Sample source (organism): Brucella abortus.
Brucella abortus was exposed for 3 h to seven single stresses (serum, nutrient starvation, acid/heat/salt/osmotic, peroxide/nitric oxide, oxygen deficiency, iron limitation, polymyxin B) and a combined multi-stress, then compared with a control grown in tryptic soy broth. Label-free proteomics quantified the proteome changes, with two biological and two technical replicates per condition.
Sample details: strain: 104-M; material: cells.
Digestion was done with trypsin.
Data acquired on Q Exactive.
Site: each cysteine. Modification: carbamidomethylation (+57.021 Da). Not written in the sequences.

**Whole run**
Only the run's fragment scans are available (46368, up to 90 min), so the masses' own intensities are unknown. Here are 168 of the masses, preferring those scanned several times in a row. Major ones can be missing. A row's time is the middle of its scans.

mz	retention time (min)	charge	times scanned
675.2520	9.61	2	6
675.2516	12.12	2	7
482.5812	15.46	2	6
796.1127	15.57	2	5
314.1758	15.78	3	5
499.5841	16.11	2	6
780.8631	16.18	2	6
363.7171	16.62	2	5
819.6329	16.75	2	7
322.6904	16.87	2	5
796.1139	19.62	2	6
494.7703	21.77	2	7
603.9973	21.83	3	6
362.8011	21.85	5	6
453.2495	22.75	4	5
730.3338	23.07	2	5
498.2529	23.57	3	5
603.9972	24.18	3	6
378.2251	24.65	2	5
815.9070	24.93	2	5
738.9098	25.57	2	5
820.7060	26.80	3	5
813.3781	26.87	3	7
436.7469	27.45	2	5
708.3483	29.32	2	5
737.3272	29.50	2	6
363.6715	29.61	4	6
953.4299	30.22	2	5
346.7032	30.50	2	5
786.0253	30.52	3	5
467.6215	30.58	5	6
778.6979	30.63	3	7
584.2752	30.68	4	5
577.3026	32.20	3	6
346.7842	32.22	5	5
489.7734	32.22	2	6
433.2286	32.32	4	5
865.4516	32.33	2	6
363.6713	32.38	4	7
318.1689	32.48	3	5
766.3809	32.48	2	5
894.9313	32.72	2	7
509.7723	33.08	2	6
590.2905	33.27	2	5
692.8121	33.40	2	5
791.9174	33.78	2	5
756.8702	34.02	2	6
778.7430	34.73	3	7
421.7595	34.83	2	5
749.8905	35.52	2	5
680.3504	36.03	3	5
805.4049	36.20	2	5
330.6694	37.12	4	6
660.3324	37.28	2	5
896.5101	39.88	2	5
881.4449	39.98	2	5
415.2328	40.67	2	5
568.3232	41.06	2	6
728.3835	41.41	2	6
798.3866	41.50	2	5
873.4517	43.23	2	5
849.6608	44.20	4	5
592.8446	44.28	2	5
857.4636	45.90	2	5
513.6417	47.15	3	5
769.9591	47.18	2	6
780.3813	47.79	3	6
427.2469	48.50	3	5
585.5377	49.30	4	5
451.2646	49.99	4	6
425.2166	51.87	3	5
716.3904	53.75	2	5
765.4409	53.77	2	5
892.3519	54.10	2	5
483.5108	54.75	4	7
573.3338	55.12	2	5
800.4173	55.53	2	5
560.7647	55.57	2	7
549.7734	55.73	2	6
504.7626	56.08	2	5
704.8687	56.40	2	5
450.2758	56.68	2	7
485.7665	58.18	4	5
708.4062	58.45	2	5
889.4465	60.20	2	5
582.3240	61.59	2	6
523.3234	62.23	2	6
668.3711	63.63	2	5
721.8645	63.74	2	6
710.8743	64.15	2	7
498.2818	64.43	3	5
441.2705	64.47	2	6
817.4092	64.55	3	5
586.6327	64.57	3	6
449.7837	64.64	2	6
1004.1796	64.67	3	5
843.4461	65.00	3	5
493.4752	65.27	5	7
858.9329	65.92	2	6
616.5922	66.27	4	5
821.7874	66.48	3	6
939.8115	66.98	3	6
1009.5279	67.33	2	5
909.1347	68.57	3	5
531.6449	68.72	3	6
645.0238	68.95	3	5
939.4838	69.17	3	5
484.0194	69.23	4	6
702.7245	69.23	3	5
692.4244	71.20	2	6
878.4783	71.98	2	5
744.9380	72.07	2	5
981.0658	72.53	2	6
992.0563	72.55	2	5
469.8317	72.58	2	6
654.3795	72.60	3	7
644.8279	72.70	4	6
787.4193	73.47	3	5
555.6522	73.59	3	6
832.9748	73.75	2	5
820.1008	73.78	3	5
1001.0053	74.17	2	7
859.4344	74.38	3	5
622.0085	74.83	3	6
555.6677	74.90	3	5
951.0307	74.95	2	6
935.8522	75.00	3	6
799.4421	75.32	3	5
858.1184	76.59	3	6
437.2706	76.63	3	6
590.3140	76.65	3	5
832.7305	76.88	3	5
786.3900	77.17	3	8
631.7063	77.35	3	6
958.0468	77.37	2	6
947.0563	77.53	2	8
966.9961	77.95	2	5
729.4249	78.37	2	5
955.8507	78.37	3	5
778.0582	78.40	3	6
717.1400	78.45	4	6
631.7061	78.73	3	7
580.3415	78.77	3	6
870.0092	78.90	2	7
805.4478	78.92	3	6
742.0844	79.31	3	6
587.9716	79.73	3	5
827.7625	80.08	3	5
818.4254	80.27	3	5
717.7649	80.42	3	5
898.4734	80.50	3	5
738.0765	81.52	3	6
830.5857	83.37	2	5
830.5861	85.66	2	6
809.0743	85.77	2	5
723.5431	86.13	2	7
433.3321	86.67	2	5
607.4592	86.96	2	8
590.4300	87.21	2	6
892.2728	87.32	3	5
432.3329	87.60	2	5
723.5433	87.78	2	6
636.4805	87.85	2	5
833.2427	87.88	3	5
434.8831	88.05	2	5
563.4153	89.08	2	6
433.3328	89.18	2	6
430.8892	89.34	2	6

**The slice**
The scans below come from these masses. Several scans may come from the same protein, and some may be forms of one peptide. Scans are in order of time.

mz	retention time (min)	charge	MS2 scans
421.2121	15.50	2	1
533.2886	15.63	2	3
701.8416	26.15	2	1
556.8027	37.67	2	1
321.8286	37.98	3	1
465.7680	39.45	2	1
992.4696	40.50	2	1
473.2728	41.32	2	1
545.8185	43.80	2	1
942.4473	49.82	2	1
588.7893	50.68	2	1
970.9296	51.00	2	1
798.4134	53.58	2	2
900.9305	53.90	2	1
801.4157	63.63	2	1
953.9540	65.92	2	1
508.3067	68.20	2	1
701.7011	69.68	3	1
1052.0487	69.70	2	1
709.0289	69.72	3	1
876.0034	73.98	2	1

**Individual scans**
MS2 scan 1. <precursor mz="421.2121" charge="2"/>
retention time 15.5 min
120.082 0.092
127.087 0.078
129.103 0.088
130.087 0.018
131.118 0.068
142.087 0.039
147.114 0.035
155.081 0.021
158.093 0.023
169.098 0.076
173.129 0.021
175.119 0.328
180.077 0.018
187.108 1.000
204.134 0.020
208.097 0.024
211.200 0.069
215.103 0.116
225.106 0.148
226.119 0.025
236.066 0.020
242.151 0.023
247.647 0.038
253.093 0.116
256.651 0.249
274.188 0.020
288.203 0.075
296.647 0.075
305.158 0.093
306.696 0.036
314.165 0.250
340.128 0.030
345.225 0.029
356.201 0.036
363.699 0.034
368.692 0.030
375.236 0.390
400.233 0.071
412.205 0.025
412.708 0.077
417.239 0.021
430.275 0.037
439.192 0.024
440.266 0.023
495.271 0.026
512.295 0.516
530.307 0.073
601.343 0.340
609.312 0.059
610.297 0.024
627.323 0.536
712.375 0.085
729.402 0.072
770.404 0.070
Matches: {"DVDHSLR": 0.99}
Protein: Ubiquinol-cytochrome c chaperone domain-containing protein (BruAb1_0789, Q57DX7)
Explained peaks: y_1-NH3 (158.093); y_1 (175.119); a_2 (187.108); b_2 (215.103); y_4-H2O++ (247.647); internal DH (253.093); y_4++ (256.651); y_2 (288.203); y_5-H2O++ (305.158); y_5++ (314.165); internal DHS (340.128); y_6++ (363.699); y_3 (375.236); parent-H2O++ (412.205); internal VDHS (439.192); y_4-NH3 (495.271); y_4 (512.295); y_5-H2O (609.312); y_5-NH3 (610.297); y_5 (627.323)
Probably co-isolated: IQAGQAVR, charge 2, m/z 421.75; its peaks: b_2 (242.151); y_2 (274.188); y_3 (345.225); y_5 (530.307); y_6 (601.343); y_7 (729.402)

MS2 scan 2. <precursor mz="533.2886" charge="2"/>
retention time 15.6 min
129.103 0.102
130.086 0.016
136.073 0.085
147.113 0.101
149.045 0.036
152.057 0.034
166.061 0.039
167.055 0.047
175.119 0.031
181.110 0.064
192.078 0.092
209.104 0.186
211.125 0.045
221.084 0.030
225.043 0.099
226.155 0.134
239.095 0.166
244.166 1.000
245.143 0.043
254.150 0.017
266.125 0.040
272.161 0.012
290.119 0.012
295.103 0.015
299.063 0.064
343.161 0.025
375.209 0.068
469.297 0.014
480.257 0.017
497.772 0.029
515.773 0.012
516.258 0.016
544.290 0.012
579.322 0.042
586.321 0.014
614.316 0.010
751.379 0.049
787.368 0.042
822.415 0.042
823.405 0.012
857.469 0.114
Matches: {"AHGTLVQDPK": 0.99}
Protein: Uncharacterized protein (BruAb1_0419, Q57EW8)
Explained peaks: y_1-H2O (129.103); y_1-NH3 (130.086); y_1 (147.113); a_2 (181.110); b_2 (209.104); y_2-H2O (226.155); y_2 (244.166); internal GTL-H2O (254.150); b_3 (266.125); internal GTL (272.161); internal VQD (343.161); b_5 (480.257); y_9++ (497.772); b_6 (579.322); y_5 (586.321); b_8 (822.415); y_8 (857.469)

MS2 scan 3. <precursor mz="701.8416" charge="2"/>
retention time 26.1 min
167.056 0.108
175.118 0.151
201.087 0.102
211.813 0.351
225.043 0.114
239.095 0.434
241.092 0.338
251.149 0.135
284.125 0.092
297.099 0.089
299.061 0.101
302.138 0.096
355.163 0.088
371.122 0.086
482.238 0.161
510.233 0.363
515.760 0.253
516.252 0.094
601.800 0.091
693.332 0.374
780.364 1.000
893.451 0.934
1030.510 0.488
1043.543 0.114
Matches: {"AETAHLSGGEFQR": 0.99}
Protein: Zinc import ATP-binding protein ZnuC (znuC, Q576K0)
Explained peaks: y_1 (175.118); b_2 (201.087); internal HL (251.149); b_3-H2O (284.125); b_3 (302.138); b_4-H2O (355.163); a_5 (482.238); b_5 (510.233); y_9++ (515.760); y_11++ (601.800); y_6 (693.332); y_7 (780.364); y_8 (893.451); y_9 (1030.510)

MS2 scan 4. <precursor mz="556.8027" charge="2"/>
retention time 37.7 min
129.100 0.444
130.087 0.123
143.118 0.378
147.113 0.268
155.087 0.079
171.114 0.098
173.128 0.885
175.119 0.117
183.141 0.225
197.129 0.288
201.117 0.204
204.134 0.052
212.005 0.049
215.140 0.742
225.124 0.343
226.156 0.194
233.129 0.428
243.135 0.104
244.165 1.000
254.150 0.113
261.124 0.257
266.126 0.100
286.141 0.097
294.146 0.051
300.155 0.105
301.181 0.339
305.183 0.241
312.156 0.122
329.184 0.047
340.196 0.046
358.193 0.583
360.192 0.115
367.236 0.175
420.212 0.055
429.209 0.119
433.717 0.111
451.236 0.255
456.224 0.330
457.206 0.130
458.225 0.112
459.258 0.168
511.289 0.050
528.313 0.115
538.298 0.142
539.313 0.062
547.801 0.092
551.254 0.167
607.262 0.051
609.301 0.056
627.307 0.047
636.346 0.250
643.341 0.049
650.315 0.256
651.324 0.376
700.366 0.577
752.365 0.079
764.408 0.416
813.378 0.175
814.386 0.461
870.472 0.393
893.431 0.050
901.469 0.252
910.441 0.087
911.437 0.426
Matches: {"ELGIGDQGVPK": 0.99}
Protein: Ubiquinol-cytochrome c chaperone domain-containing protein (BruAb1_0789, Q57DX7)
Explained peaks: y_1-NH3 (130.087); y_1 (147.113); a_2 (215.140); b_2-H2O (225.124); y_2-H2O (226.156); b_2 (243.135); y_2 (244.165); internal GVP (254.150); internal IGD (286.141); b_3 (300.155); y_5-NH3 (511.289); y_5 (528.313); parent-H2O++ (547.801); y_6 (643.341); y_7 (700.366); b_8-H2O (752.365); y_9 (870.472)
Probably co-isolated: TVPYVMDGTK, charge 2, m/z 555.78; its peaks: y_3 (305.183); y_4 (420.212); y_5 (551.254); y_6 (650.315); y_7 (813.378); y_8 (910.441)

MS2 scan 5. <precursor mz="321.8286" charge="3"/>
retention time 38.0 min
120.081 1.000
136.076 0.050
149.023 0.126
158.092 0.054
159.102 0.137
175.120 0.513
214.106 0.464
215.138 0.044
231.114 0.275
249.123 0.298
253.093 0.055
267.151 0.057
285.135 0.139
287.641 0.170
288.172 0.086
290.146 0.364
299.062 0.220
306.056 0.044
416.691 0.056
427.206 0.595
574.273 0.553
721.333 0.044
Matches: {"IEFFHDR": 0.99}
Protein: ABC transporter, periplasmic substrate-binding protein, hypothetical (BruAb1_0009, Q57G02)
Explained peaks: imm. F (120.081); y_1-NH3 (158.092); y_1 (175.120); y_3++ (214.106); a_2 (215.138); internal HD (253.093); internal FH (285.135); y_4++ (287.641); y_2 (290.146); y_6-H2O++ (416.691); y_3 (427.206); y_4 (574.273)

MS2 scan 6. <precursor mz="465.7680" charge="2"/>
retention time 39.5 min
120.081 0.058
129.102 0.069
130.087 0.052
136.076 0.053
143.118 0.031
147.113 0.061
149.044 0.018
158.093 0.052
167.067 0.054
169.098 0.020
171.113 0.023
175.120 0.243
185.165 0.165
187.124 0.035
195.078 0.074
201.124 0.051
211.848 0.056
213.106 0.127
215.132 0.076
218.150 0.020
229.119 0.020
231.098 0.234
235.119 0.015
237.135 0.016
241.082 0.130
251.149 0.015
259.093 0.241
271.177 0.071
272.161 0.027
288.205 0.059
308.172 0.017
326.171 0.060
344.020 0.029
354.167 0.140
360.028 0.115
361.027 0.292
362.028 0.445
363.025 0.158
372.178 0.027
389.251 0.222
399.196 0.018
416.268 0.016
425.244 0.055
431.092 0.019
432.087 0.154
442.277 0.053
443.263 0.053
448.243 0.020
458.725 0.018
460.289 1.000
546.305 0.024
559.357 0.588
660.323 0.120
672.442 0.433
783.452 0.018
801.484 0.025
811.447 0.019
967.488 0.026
Matches: {"EELVATLR": 0.99}
Protein: ABC transporter, periplasmic substrate-binding protein, hypothetical (BruAb1_0009, Q57G02)
Explained peaks: internal VA-CO (143.118); y_1-NH3 (158.093); internal VA (171.113); y_1 (175.120); a_2 (231.098); b_2-H2O (241.082); b_2 (259.093); y_2-NH3 (271.177); internal VAT (272.161); y_2 (288.205); b_3-H2O (354.167); b_3 (372.178); y_3 (389.251); y_4-H2O (442.277); y_4-NH3 (443.263); y_4 (460.289); y_5 (559.357); y_6 (672.442); y_7 (801.484)

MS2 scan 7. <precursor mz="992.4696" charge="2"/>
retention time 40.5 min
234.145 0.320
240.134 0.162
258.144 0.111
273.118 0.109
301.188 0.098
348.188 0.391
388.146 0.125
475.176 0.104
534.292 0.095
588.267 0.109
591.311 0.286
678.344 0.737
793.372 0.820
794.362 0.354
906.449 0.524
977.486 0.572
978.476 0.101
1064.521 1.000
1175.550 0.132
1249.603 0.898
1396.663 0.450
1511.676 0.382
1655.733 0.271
Matches: {"LSGAGSDFGQSAIDSGSVNSK": 0.99}
Protein: ABC transporter, permease protein (BruAb1_0008, Q57G03)
Explained peaks: y_2 (234.145); b_3-H2O (240.134); b_3 (258.144); internal GQS (273.118); y_3 (348.188); y_5 (534.292); b_7 (588.267); y_6 (591.311); y_7 (678.344); y_8 (793.372); y_9 (906.449); y_10 (977.486); y_11 (1064.521); y_12-NH3 (1175.550); y_13 (1249.603); y_14 (1396.663); y_15 (1511.676); y_17 (1655.733)

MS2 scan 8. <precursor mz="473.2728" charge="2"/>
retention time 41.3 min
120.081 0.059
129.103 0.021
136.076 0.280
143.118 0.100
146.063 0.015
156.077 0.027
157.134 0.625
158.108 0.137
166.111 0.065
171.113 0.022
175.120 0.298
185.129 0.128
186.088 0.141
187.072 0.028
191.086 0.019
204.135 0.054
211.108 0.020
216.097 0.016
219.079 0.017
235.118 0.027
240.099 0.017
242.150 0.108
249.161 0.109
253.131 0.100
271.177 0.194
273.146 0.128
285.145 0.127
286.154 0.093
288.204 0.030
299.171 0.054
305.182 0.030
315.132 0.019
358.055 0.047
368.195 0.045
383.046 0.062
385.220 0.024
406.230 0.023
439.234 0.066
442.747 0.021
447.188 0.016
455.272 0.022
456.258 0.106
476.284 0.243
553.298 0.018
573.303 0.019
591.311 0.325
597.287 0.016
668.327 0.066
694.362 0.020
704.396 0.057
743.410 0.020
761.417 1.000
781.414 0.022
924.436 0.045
Matches: {"AIGIDTSLR": 0.99}
Protein: ABC transporter, periplasmic substrate-binding protein, hypothetical (BruAb1_0009, Q57G02)
Explained peaks: internal IG-CO (143.118); a_2 (157.134); internal IG (171.113); y_1 (175.120); b_2 (185.129); b_3 (242.150); y_2-NH3 (271.177); y_2 (288.204); y_4 (476.284); b_6-H2O (553.298); y_5-H2O (573.303); y_5 (591.311); y_6 (704.396); y_7-H2O (743.410); y_7 (761.417)

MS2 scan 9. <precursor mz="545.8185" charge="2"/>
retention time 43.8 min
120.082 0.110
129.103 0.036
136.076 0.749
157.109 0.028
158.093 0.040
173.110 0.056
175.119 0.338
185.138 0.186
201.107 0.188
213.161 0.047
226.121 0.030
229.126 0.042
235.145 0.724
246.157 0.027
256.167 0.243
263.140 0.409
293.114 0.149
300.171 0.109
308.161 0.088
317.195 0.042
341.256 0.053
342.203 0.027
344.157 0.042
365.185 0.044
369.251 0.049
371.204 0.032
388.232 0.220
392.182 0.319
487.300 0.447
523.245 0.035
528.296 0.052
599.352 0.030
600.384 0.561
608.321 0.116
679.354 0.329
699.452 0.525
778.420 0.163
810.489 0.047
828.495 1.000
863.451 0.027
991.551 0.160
Matches: {"VYEVIVAAAR": 0.99}
Protein: Ubiquinol-cytochrome c chaperone domain-containing protein (BruAb1_0789, Q57DX7)
Explained peaks: imm. Y (136.076); y_1-H2O (157.109); y_1-NH3 (158.093); y_1 (175.119); internal VI (213.161); a_2 (235.145); y_2 (246.157); b_2 (263.140); internal YE (293.114); y_3-NH3 (300.171); y_3 (317.195); internal EVI (342.203); y_4-NH3 (371.204); y_4 (388.232); b_3 (392.182); y_5 (487.300); y_6 (600.384); y_7 (699.452); y_8-H2O (810.489); y_8 (828.495); y_9 (991.551)

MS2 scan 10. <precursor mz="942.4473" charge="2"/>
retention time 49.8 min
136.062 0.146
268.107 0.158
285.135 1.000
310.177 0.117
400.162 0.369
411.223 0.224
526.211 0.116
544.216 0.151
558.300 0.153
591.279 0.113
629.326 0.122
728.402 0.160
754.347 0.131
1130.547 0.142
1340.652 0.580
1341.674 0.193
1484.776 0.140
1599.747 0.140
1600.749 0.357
Matches: {"FHDGSPIEASDVAFTYK": 0.99}
Protein: ABC transporter, periplasmic substrate-binding protein, hypothetical (BruAb1_0009, Q57G02)
Explained peaks: b_2 (285.135); y_2 (310.177); b_3 (400.162); y_3 (411.223); b_5-H2O (526.211); b_5 (544.216); y_4 (558.300); y_5 (629.326); y_6 (728.402); b_7 (754.347); y_10 (1130.547); y_12 (1340.652); y_15 (1599.747)

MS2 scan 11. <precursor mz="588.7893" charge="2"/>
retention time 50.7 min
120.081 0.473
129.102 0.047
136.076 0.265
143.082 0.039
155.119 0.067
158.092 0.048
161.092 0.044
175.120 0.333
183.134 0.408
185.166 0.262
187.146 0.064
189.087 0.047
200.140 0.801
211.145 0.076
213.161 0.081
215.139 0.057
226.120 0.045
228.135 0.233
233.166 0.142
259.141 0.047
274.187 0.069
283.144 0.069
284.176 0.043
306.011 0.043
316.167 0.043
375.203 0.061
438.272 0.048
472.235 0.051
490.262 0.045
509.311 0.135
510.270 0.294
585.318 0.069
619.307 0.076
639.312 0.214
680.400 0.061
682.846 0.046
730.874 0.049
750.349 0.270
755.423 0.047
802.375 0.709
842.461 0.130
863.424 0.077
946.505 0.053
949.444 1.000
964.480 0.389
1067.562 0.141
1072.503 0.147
Matches: {"NLFYEAYTR": 0.99}
Protein: ABC transporter, periplasmic substrate-binding protein, hypothetical (BruAb1_0009, Q57G02)
Explained peaks: imm. F (120.081); imm. Y (136.076); y_1-NH3 (158.092); y_1 (175.120); a_2 (200.140); b_2 (228.135); y_2-NH3 (259.141); b_3 (375.203); y_4 (510.270); y_5 (639.312); y_6 (802.375); y_7 (949.444)

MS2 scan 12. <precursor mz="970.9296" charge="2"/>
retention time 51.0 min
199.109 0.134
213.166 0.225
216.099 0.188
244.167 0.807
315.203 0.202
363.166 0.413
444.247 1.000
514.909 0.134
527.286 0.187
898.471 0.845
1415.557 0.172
Matches: {"YGPDFSHFDYANPDAPK": 0.60}
Protein: ABC transporter, periplasmic substrate-binding protein, hypothetical (BruAb1_0009, Q57G02), if the peptide is right
Explained peaks: y_2 (244.167); y_3 (315.203); y_5 (527.286)

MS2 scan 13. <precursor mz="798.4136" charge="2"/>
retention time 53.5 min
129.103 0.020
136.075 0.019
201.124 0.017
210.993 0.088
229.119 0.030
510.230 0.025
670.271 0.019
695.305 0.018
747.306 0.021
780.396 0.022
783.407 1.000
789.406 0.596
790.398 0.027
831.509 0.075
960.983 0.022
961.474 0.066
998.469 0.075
Matches: no peptide assigned

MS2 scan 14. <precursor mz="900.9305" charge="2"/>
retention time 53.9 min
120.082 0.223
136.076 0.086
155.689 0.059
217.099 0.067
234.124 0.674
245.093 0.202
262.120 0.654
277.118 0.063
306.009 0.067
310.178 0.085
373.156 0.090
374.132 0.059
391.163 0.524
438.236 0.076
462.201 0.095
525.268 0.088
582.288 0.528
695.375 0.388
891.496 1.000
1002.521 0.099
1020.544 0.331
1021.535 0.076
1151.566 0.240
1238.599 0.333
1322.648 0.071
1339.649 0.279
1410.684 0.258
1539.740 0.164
Matches: {"NFEATSMEPVLGSGAYK": 0.99}
Protein: ABC transporter, periplasmic substrate-binding protein, hypothetical (BruAb1_0009, Q57G02)
Explained peaks: imm. F (120.082); imm. Y (136.076); a_2 (234.124); b_2-NH3 (245.093); b_2 (262.120); internal FE (277.118); y_2 (310.178); b_3-H2O (373.156); b_3-NH3 (374.132); b_3 (391.163); y_4 (438.236); b_4 (462.201); y_5 (525.268); y_6 (582.288); y_7 (695.375); y_9 (891.496); y_10-H2O (1002.521); y_10 (1020.544); y_11 (1151.566); y_12 (1238.599); y_13-NH3 (1322.648); y_13 (1339.649); y_14 (1410.684); y_15 (1539.740)

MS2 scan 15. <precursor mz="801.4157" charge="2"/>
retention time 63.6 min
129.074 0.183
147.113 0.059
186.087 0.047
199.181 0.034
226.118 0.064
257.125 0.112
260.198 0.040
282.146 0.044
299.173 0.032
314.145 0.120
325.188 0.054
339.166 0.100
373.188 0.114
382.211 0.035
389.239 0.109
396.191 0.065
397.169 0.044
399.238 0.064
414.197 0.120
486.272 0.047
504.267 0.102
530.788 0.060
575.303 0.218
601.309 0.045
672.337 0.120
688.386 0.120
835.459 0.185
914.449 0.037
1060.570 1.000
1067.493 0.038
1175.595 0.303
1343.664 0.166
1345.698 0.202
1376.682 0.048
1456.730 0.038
Matches: {"GAQGLDPQFIADLEK": 0.99}
Protein: ABC transporter, permease protein (BruAb1_0008, Q57G03)
Explained peaks: y_1 (147.113); internal QG (186.087); internal PQ (226.118); b_3 (257.125); internal QGL (299.173); b_4 (314.145); internal PQF (373.188); y_3 (389.239); internal QGLD (414.197); internal PQFI (486.272); y_4 (504.267); y_9++ (530.788); y_5 (575.303); internal PQFIAD (672.337); y_6 (688.386); y_7 (835.459); b_9 (914.449); y_9 (1060.570); y_10 (1175.595); y_12 (1345.698); y_13-NH3 (1456.730)

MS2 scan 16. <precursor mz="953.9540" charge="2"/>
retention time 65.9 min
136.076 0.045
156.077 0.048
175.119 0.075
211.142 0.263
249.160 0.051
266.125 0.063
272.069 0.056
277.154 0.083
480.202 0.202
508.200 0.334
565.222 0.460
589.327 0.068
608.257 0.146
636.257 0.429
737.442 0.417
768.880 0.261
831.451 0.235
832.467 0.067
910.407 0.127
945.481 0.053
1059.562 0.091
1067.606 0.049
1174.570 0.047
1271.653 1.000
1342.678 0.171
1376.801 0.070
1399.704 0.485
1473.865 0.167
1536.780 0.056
Matches: no reliable match

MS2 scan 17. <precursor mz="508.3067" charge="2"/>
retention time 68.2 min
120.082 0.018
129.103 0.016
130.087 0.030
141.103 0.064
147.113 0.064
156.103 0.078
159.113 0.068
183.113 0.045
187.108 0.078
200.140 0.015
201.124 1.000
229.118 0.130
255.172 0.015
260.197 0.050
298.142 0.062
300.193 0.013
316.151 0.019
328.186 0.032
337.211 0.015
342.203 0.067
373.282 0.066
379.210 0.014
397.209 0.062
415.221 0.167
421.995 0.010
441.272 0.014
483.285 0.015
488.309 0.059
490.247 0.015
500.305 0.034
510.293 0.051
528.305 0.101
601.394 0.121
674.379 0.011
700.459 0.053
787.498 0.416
Matches: {"DISVIDLIK": 0.99}
Protein: ABC transporter, permease protein (BruAb1_0008, Q57G03)
Explained peaks: y_1-H2O (129.103); y_1-NH3 (130.087); y_1 (147.113); internal SV-CO (159.113); internal SV (187.108); a_2 (201.124); b_2 (229.118); y_2 (260.197); b_3-H2O (298.142); internal ISV (300.193); b_3 (316.151); internal VID (328.186); internal IDL (342.203); y_3 (373.282); b_4-H2O (397.209); b_4 (415.221); internal VIDL (441.272); y_4 (488.309); b_5-H2O (510.293); b_5 (528.305); y_5 (601.394); y_6 (700.459); y_7 (787.498)

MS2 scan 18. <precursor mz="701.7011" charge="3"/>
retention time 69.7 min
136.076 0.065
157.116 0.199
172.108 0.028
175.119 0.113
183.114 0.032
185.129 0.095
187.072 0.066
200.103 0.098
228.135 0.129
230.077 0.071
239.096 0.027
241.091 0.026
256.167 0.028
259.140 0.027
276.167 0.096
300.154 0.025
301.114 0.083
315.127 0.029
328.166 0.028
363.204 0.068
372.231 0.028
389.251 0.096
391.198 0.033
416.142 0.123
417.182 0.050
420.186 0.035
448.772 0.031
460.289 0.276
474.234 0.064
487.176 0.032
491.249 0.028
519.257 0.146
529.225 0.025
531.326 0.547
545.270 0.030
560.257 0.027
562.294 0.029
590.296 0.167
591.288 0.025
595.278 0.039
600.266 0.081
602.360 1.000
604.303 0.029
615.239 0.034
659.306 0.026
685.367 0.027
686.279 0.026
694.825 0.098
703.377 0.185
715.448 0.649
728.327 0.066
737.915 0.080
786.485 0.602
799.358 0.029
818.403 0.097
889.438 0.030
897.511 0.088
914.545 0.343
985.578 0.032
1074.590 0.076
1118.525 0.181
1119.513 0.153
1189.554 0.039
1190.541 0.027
Matches: {"VGAYGAALDANDAQALAAALTR": 0.99}
Protein: Ubiquinol-cytochrome c chaperone domain-containing protein (BruAb1_0789, Q57DX7)
Explained peaks: imm. Y (136.076); internal AQ-CO (172.108); y_1 (175.119); internal AL (185.129); internal DA (187.072); internal AQ (200.103); b_3 (228.135); internal ND (230.077); internal AAL (256.167); y_2-NH3 (259.140); y_2 (276.167); internal ALD (300.154); internal DAN (301.114); a_4 (363.204); y_3 (389.251); b_4 (391.198); internal DAND (416.142); y_9-H2O++ (448.772); y_4 (460.289); b_6 (519.257); y_5 (531.326); b_7 (590.296); y_6 (602.360); b_8-H2O (685.367); b_8 (703.377); y_7 (715.448); y_8 (786.485); b_9 (818.403); b_10 (889.438); y_9-NH3 (897.511); y_9 (914.545); y_10 (985.578); b_12 (1118.525); b_13 (1189.554)

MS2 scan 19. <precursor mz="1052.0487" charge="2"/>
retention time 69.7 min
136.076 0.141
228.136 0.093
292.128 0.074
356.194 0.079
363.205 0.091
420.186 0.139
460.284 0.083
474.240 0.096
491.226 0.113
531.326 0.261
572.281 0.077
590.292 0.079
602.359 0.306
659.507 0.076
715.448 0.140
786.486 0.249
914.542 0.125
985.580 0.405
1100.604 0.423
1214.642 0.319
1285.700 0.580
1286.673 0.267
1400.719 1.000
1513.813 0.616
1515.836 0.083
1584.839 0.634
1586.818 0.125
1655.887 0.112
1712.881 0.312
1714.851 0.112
Same neutral mass as scan 18, at another charge and at about the same time. Shared peaks include scan 18's b_7, y_4, y_5, y_6, y_7, y_8, y_9 and y_10.
Matches: {"VGAYGAALDANDAQALAAALTR": 0.99}
Protein: Ubiquinol-cytochrome c chaperone domain-containing protein (BruAb1_0789, Q57DX7)
Explained peaks: imm. Y (136.076); b_3 (228.136); internal GAY (292.128); y_4 (460.284); y_5 (531.326); b_7-H2O (572.281); b_7 (590.292); y_6 (602.359); y_7 (715.448); y_8 (786.486); y_9 (914.542); y_10 (985.580); y_11 (1100.604); y_12 (1214.642); y_13 (1285.700); y_14 (1400.719); y_15 (1513.813); y_16 (1584.839); y_17 (1655.887); y_18 (1712.881); b_19 (1714.851)

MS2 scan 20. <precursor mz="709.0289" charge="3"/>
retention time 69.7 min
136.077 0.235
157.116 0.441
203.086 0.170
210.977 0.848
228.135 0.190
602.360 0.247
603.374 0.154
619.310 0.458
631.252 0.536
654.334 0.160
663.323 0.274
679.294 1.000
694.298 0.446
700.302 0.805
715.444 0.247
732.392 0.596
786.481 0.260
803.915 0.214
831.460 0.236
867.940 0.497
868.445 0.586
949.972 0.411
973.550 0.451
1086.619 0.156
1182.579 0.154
Matches: {"VGAYGAALDANDAQALAAALTR plus a sodium ion in place of a proton (+21.982 Da), site not determined": 0.40}
Protein: Ubiquinol-cytochrome c chaperone domain-containing protein (BruAb1_0789, Q57DX7), if the peptide is right
Explained peaks: imm. Y (136.077); b_3 (228.135); y_6 (602.360); y_13++ (654.334); y_7 (715.444); y_8 (786.481); y_16++ (803.915); y_18++ (867.940); y_18++ 13C (868.445)

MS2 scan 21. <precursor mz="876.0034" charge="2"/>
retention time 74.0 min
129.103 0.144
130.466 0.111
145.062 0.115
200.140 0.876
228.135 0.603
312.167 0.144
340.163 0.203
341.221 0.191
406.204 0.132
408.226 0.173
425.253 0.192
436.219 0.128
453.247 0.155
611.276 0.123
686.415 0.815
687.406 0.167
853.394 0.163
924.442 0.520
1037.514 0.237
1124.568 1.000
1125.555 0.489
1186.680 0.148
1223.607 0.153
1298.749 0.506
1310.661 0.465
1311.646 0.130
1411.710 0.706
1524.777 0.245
Matches: {"GPNAILDAVTLPIISEK": 0.60}
Protein: ABC transporter, periplasmic substrate-binding protein, hypothetical (BruAb1_0009, Q57G02), if the peptide is right
Explained peaks: y_1-H2O (129.103); a_4 (312.167); b_4 (340.163); a_5 (425.253); b_5-NH3 (436.219); b_5 (453.247); y_6 (686.415); y_12 (1298.749)
Probably co-isolated: NILTSVSIALESEGYR, charge 2, m/z 876.47; its peaks: b_2 (228.135); b_3 (341.221); y_5 (611.276); y_8 (924.442); y_12 (1310.661); y_13 (1411.710)

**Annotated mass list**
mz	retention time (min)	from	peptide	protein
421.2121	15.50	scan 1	DVDHSLR	Ubiquinol-cytochrome c chaperone domain-containing protein (Q57DX7)
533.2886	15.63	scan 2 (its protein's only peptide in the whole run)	AHGTLVQDPK	Uncharacterized protein (Q57EW8) (rests on one peptide)
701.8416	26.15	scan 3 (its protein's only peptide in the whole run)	AETAHLSGGEFQR	znuC (rests on one peptide)
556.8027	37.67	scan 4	ELGIGDQGVPK	Ubiquinol-cytochrome c chaperone domain-containing protein (Q57DX7)
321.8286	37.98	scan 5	IEFFHDR	ABC transporter, periplasmic substrate-binding protein, hypothetical (Q57G02)
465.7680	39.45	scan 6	EELVATLR	ABC transporter, periplasmic substrate-binding protein, hypothetical (Q57G02)
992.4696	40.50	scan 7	LSGAGSDFGQSAIDSGSVNSK	ABC transporter, permease protein (Q57G03)
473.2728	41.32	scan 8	AIGIDTSLR	ABC transporter, periplasmic substrate-binding protein, hypothetical (Q57G02)
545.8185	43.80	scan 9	VYEVIVAAAR	Ubiquinol-cytochrome c chaperone domain-containing protein (Q57DX7)
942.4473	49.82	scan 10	FHDGSPIEASDVAFTYK	ABC transporter, periplasmic substrate-binding protein, hypothetical (Q57G02)
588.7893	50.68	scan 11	NLFYEAYTR	ABC transporter, periplasmic substrate-binding protein, hypothetical (Q57G02)
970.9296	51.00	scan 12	YGPDFSHFDYANPDAPK (uncertain)	ABC transporter, periplasmic substrate-binding protein, hypothetical (Q57G02), if the peptide is right
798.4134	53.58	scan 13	unassigned	-
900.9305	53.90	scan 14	NFEATSMEPVLGSGAYK	ABC transporter, periplasmic substrate-binding protein, hypothetical (Q57G02)
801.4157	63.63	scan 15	GAQGLDPQFIADLEK	ABC transporter, permease protein (Q57G03)
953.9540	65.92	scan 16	unassigned	-
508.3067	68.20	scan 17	DISVIDLIK	ABC transporter, permease protein (Q57G03)
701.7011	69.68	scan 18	VGAYGAALDANDAQALAAALTR	Ubiquinol-cytochrome c chaperone domain-containing protein (Q57DX7)
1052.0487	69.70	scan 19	VGAYGAALDANDAQALAAALTR	Ubiquinol-cytochrome c chaperone domain-containing protein (Q57DX7)
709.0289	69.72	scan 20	VGAYGAALDANDAQALAAALTR + a sodium ion in place of a proton (+21.982 Da) (site open) (only a guess)	Ubiquinol-cytochrome c chaperone domain-containing protein (Q57DX7), if the peptide is right
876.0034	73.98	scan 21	GPNAILDAVTLPIISEK (uncertain)	ABC transporter, periplasmic substrate-binding protein, hypothetical (Q57G02), if the peptide is right

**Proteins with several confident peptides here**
- Scans 1, 4, 9, 18 and 19: 4 peptides of Ubiquinol-cytochrome c chaperone domain-containing protein (BruAb1_0789, Q57DX7). These scans cover residues 20-29, 82-99 and 112-133 of its 184 residues. Scan 20 may belong here too.
- Scans 5, 6, 8, 10, 11 and 14: 6 peptides of ABC transporter, periplasmic substrate-binding protein, hypothetical (BruAb1_0009, Q57G02). These scans cover residues 146-162, 221-237, 274-280, 363-371, 477-485 and 558-565 of its 615 residues. Scans 12 and 21 may belong here too.
- Scans 7, 15 and 17: 3 peptides of ABC transporter, permease protein (BruAb1_0008, Q57G03). These scans cover residues 53-73, 76-90 and 121-129 of its 365 residues.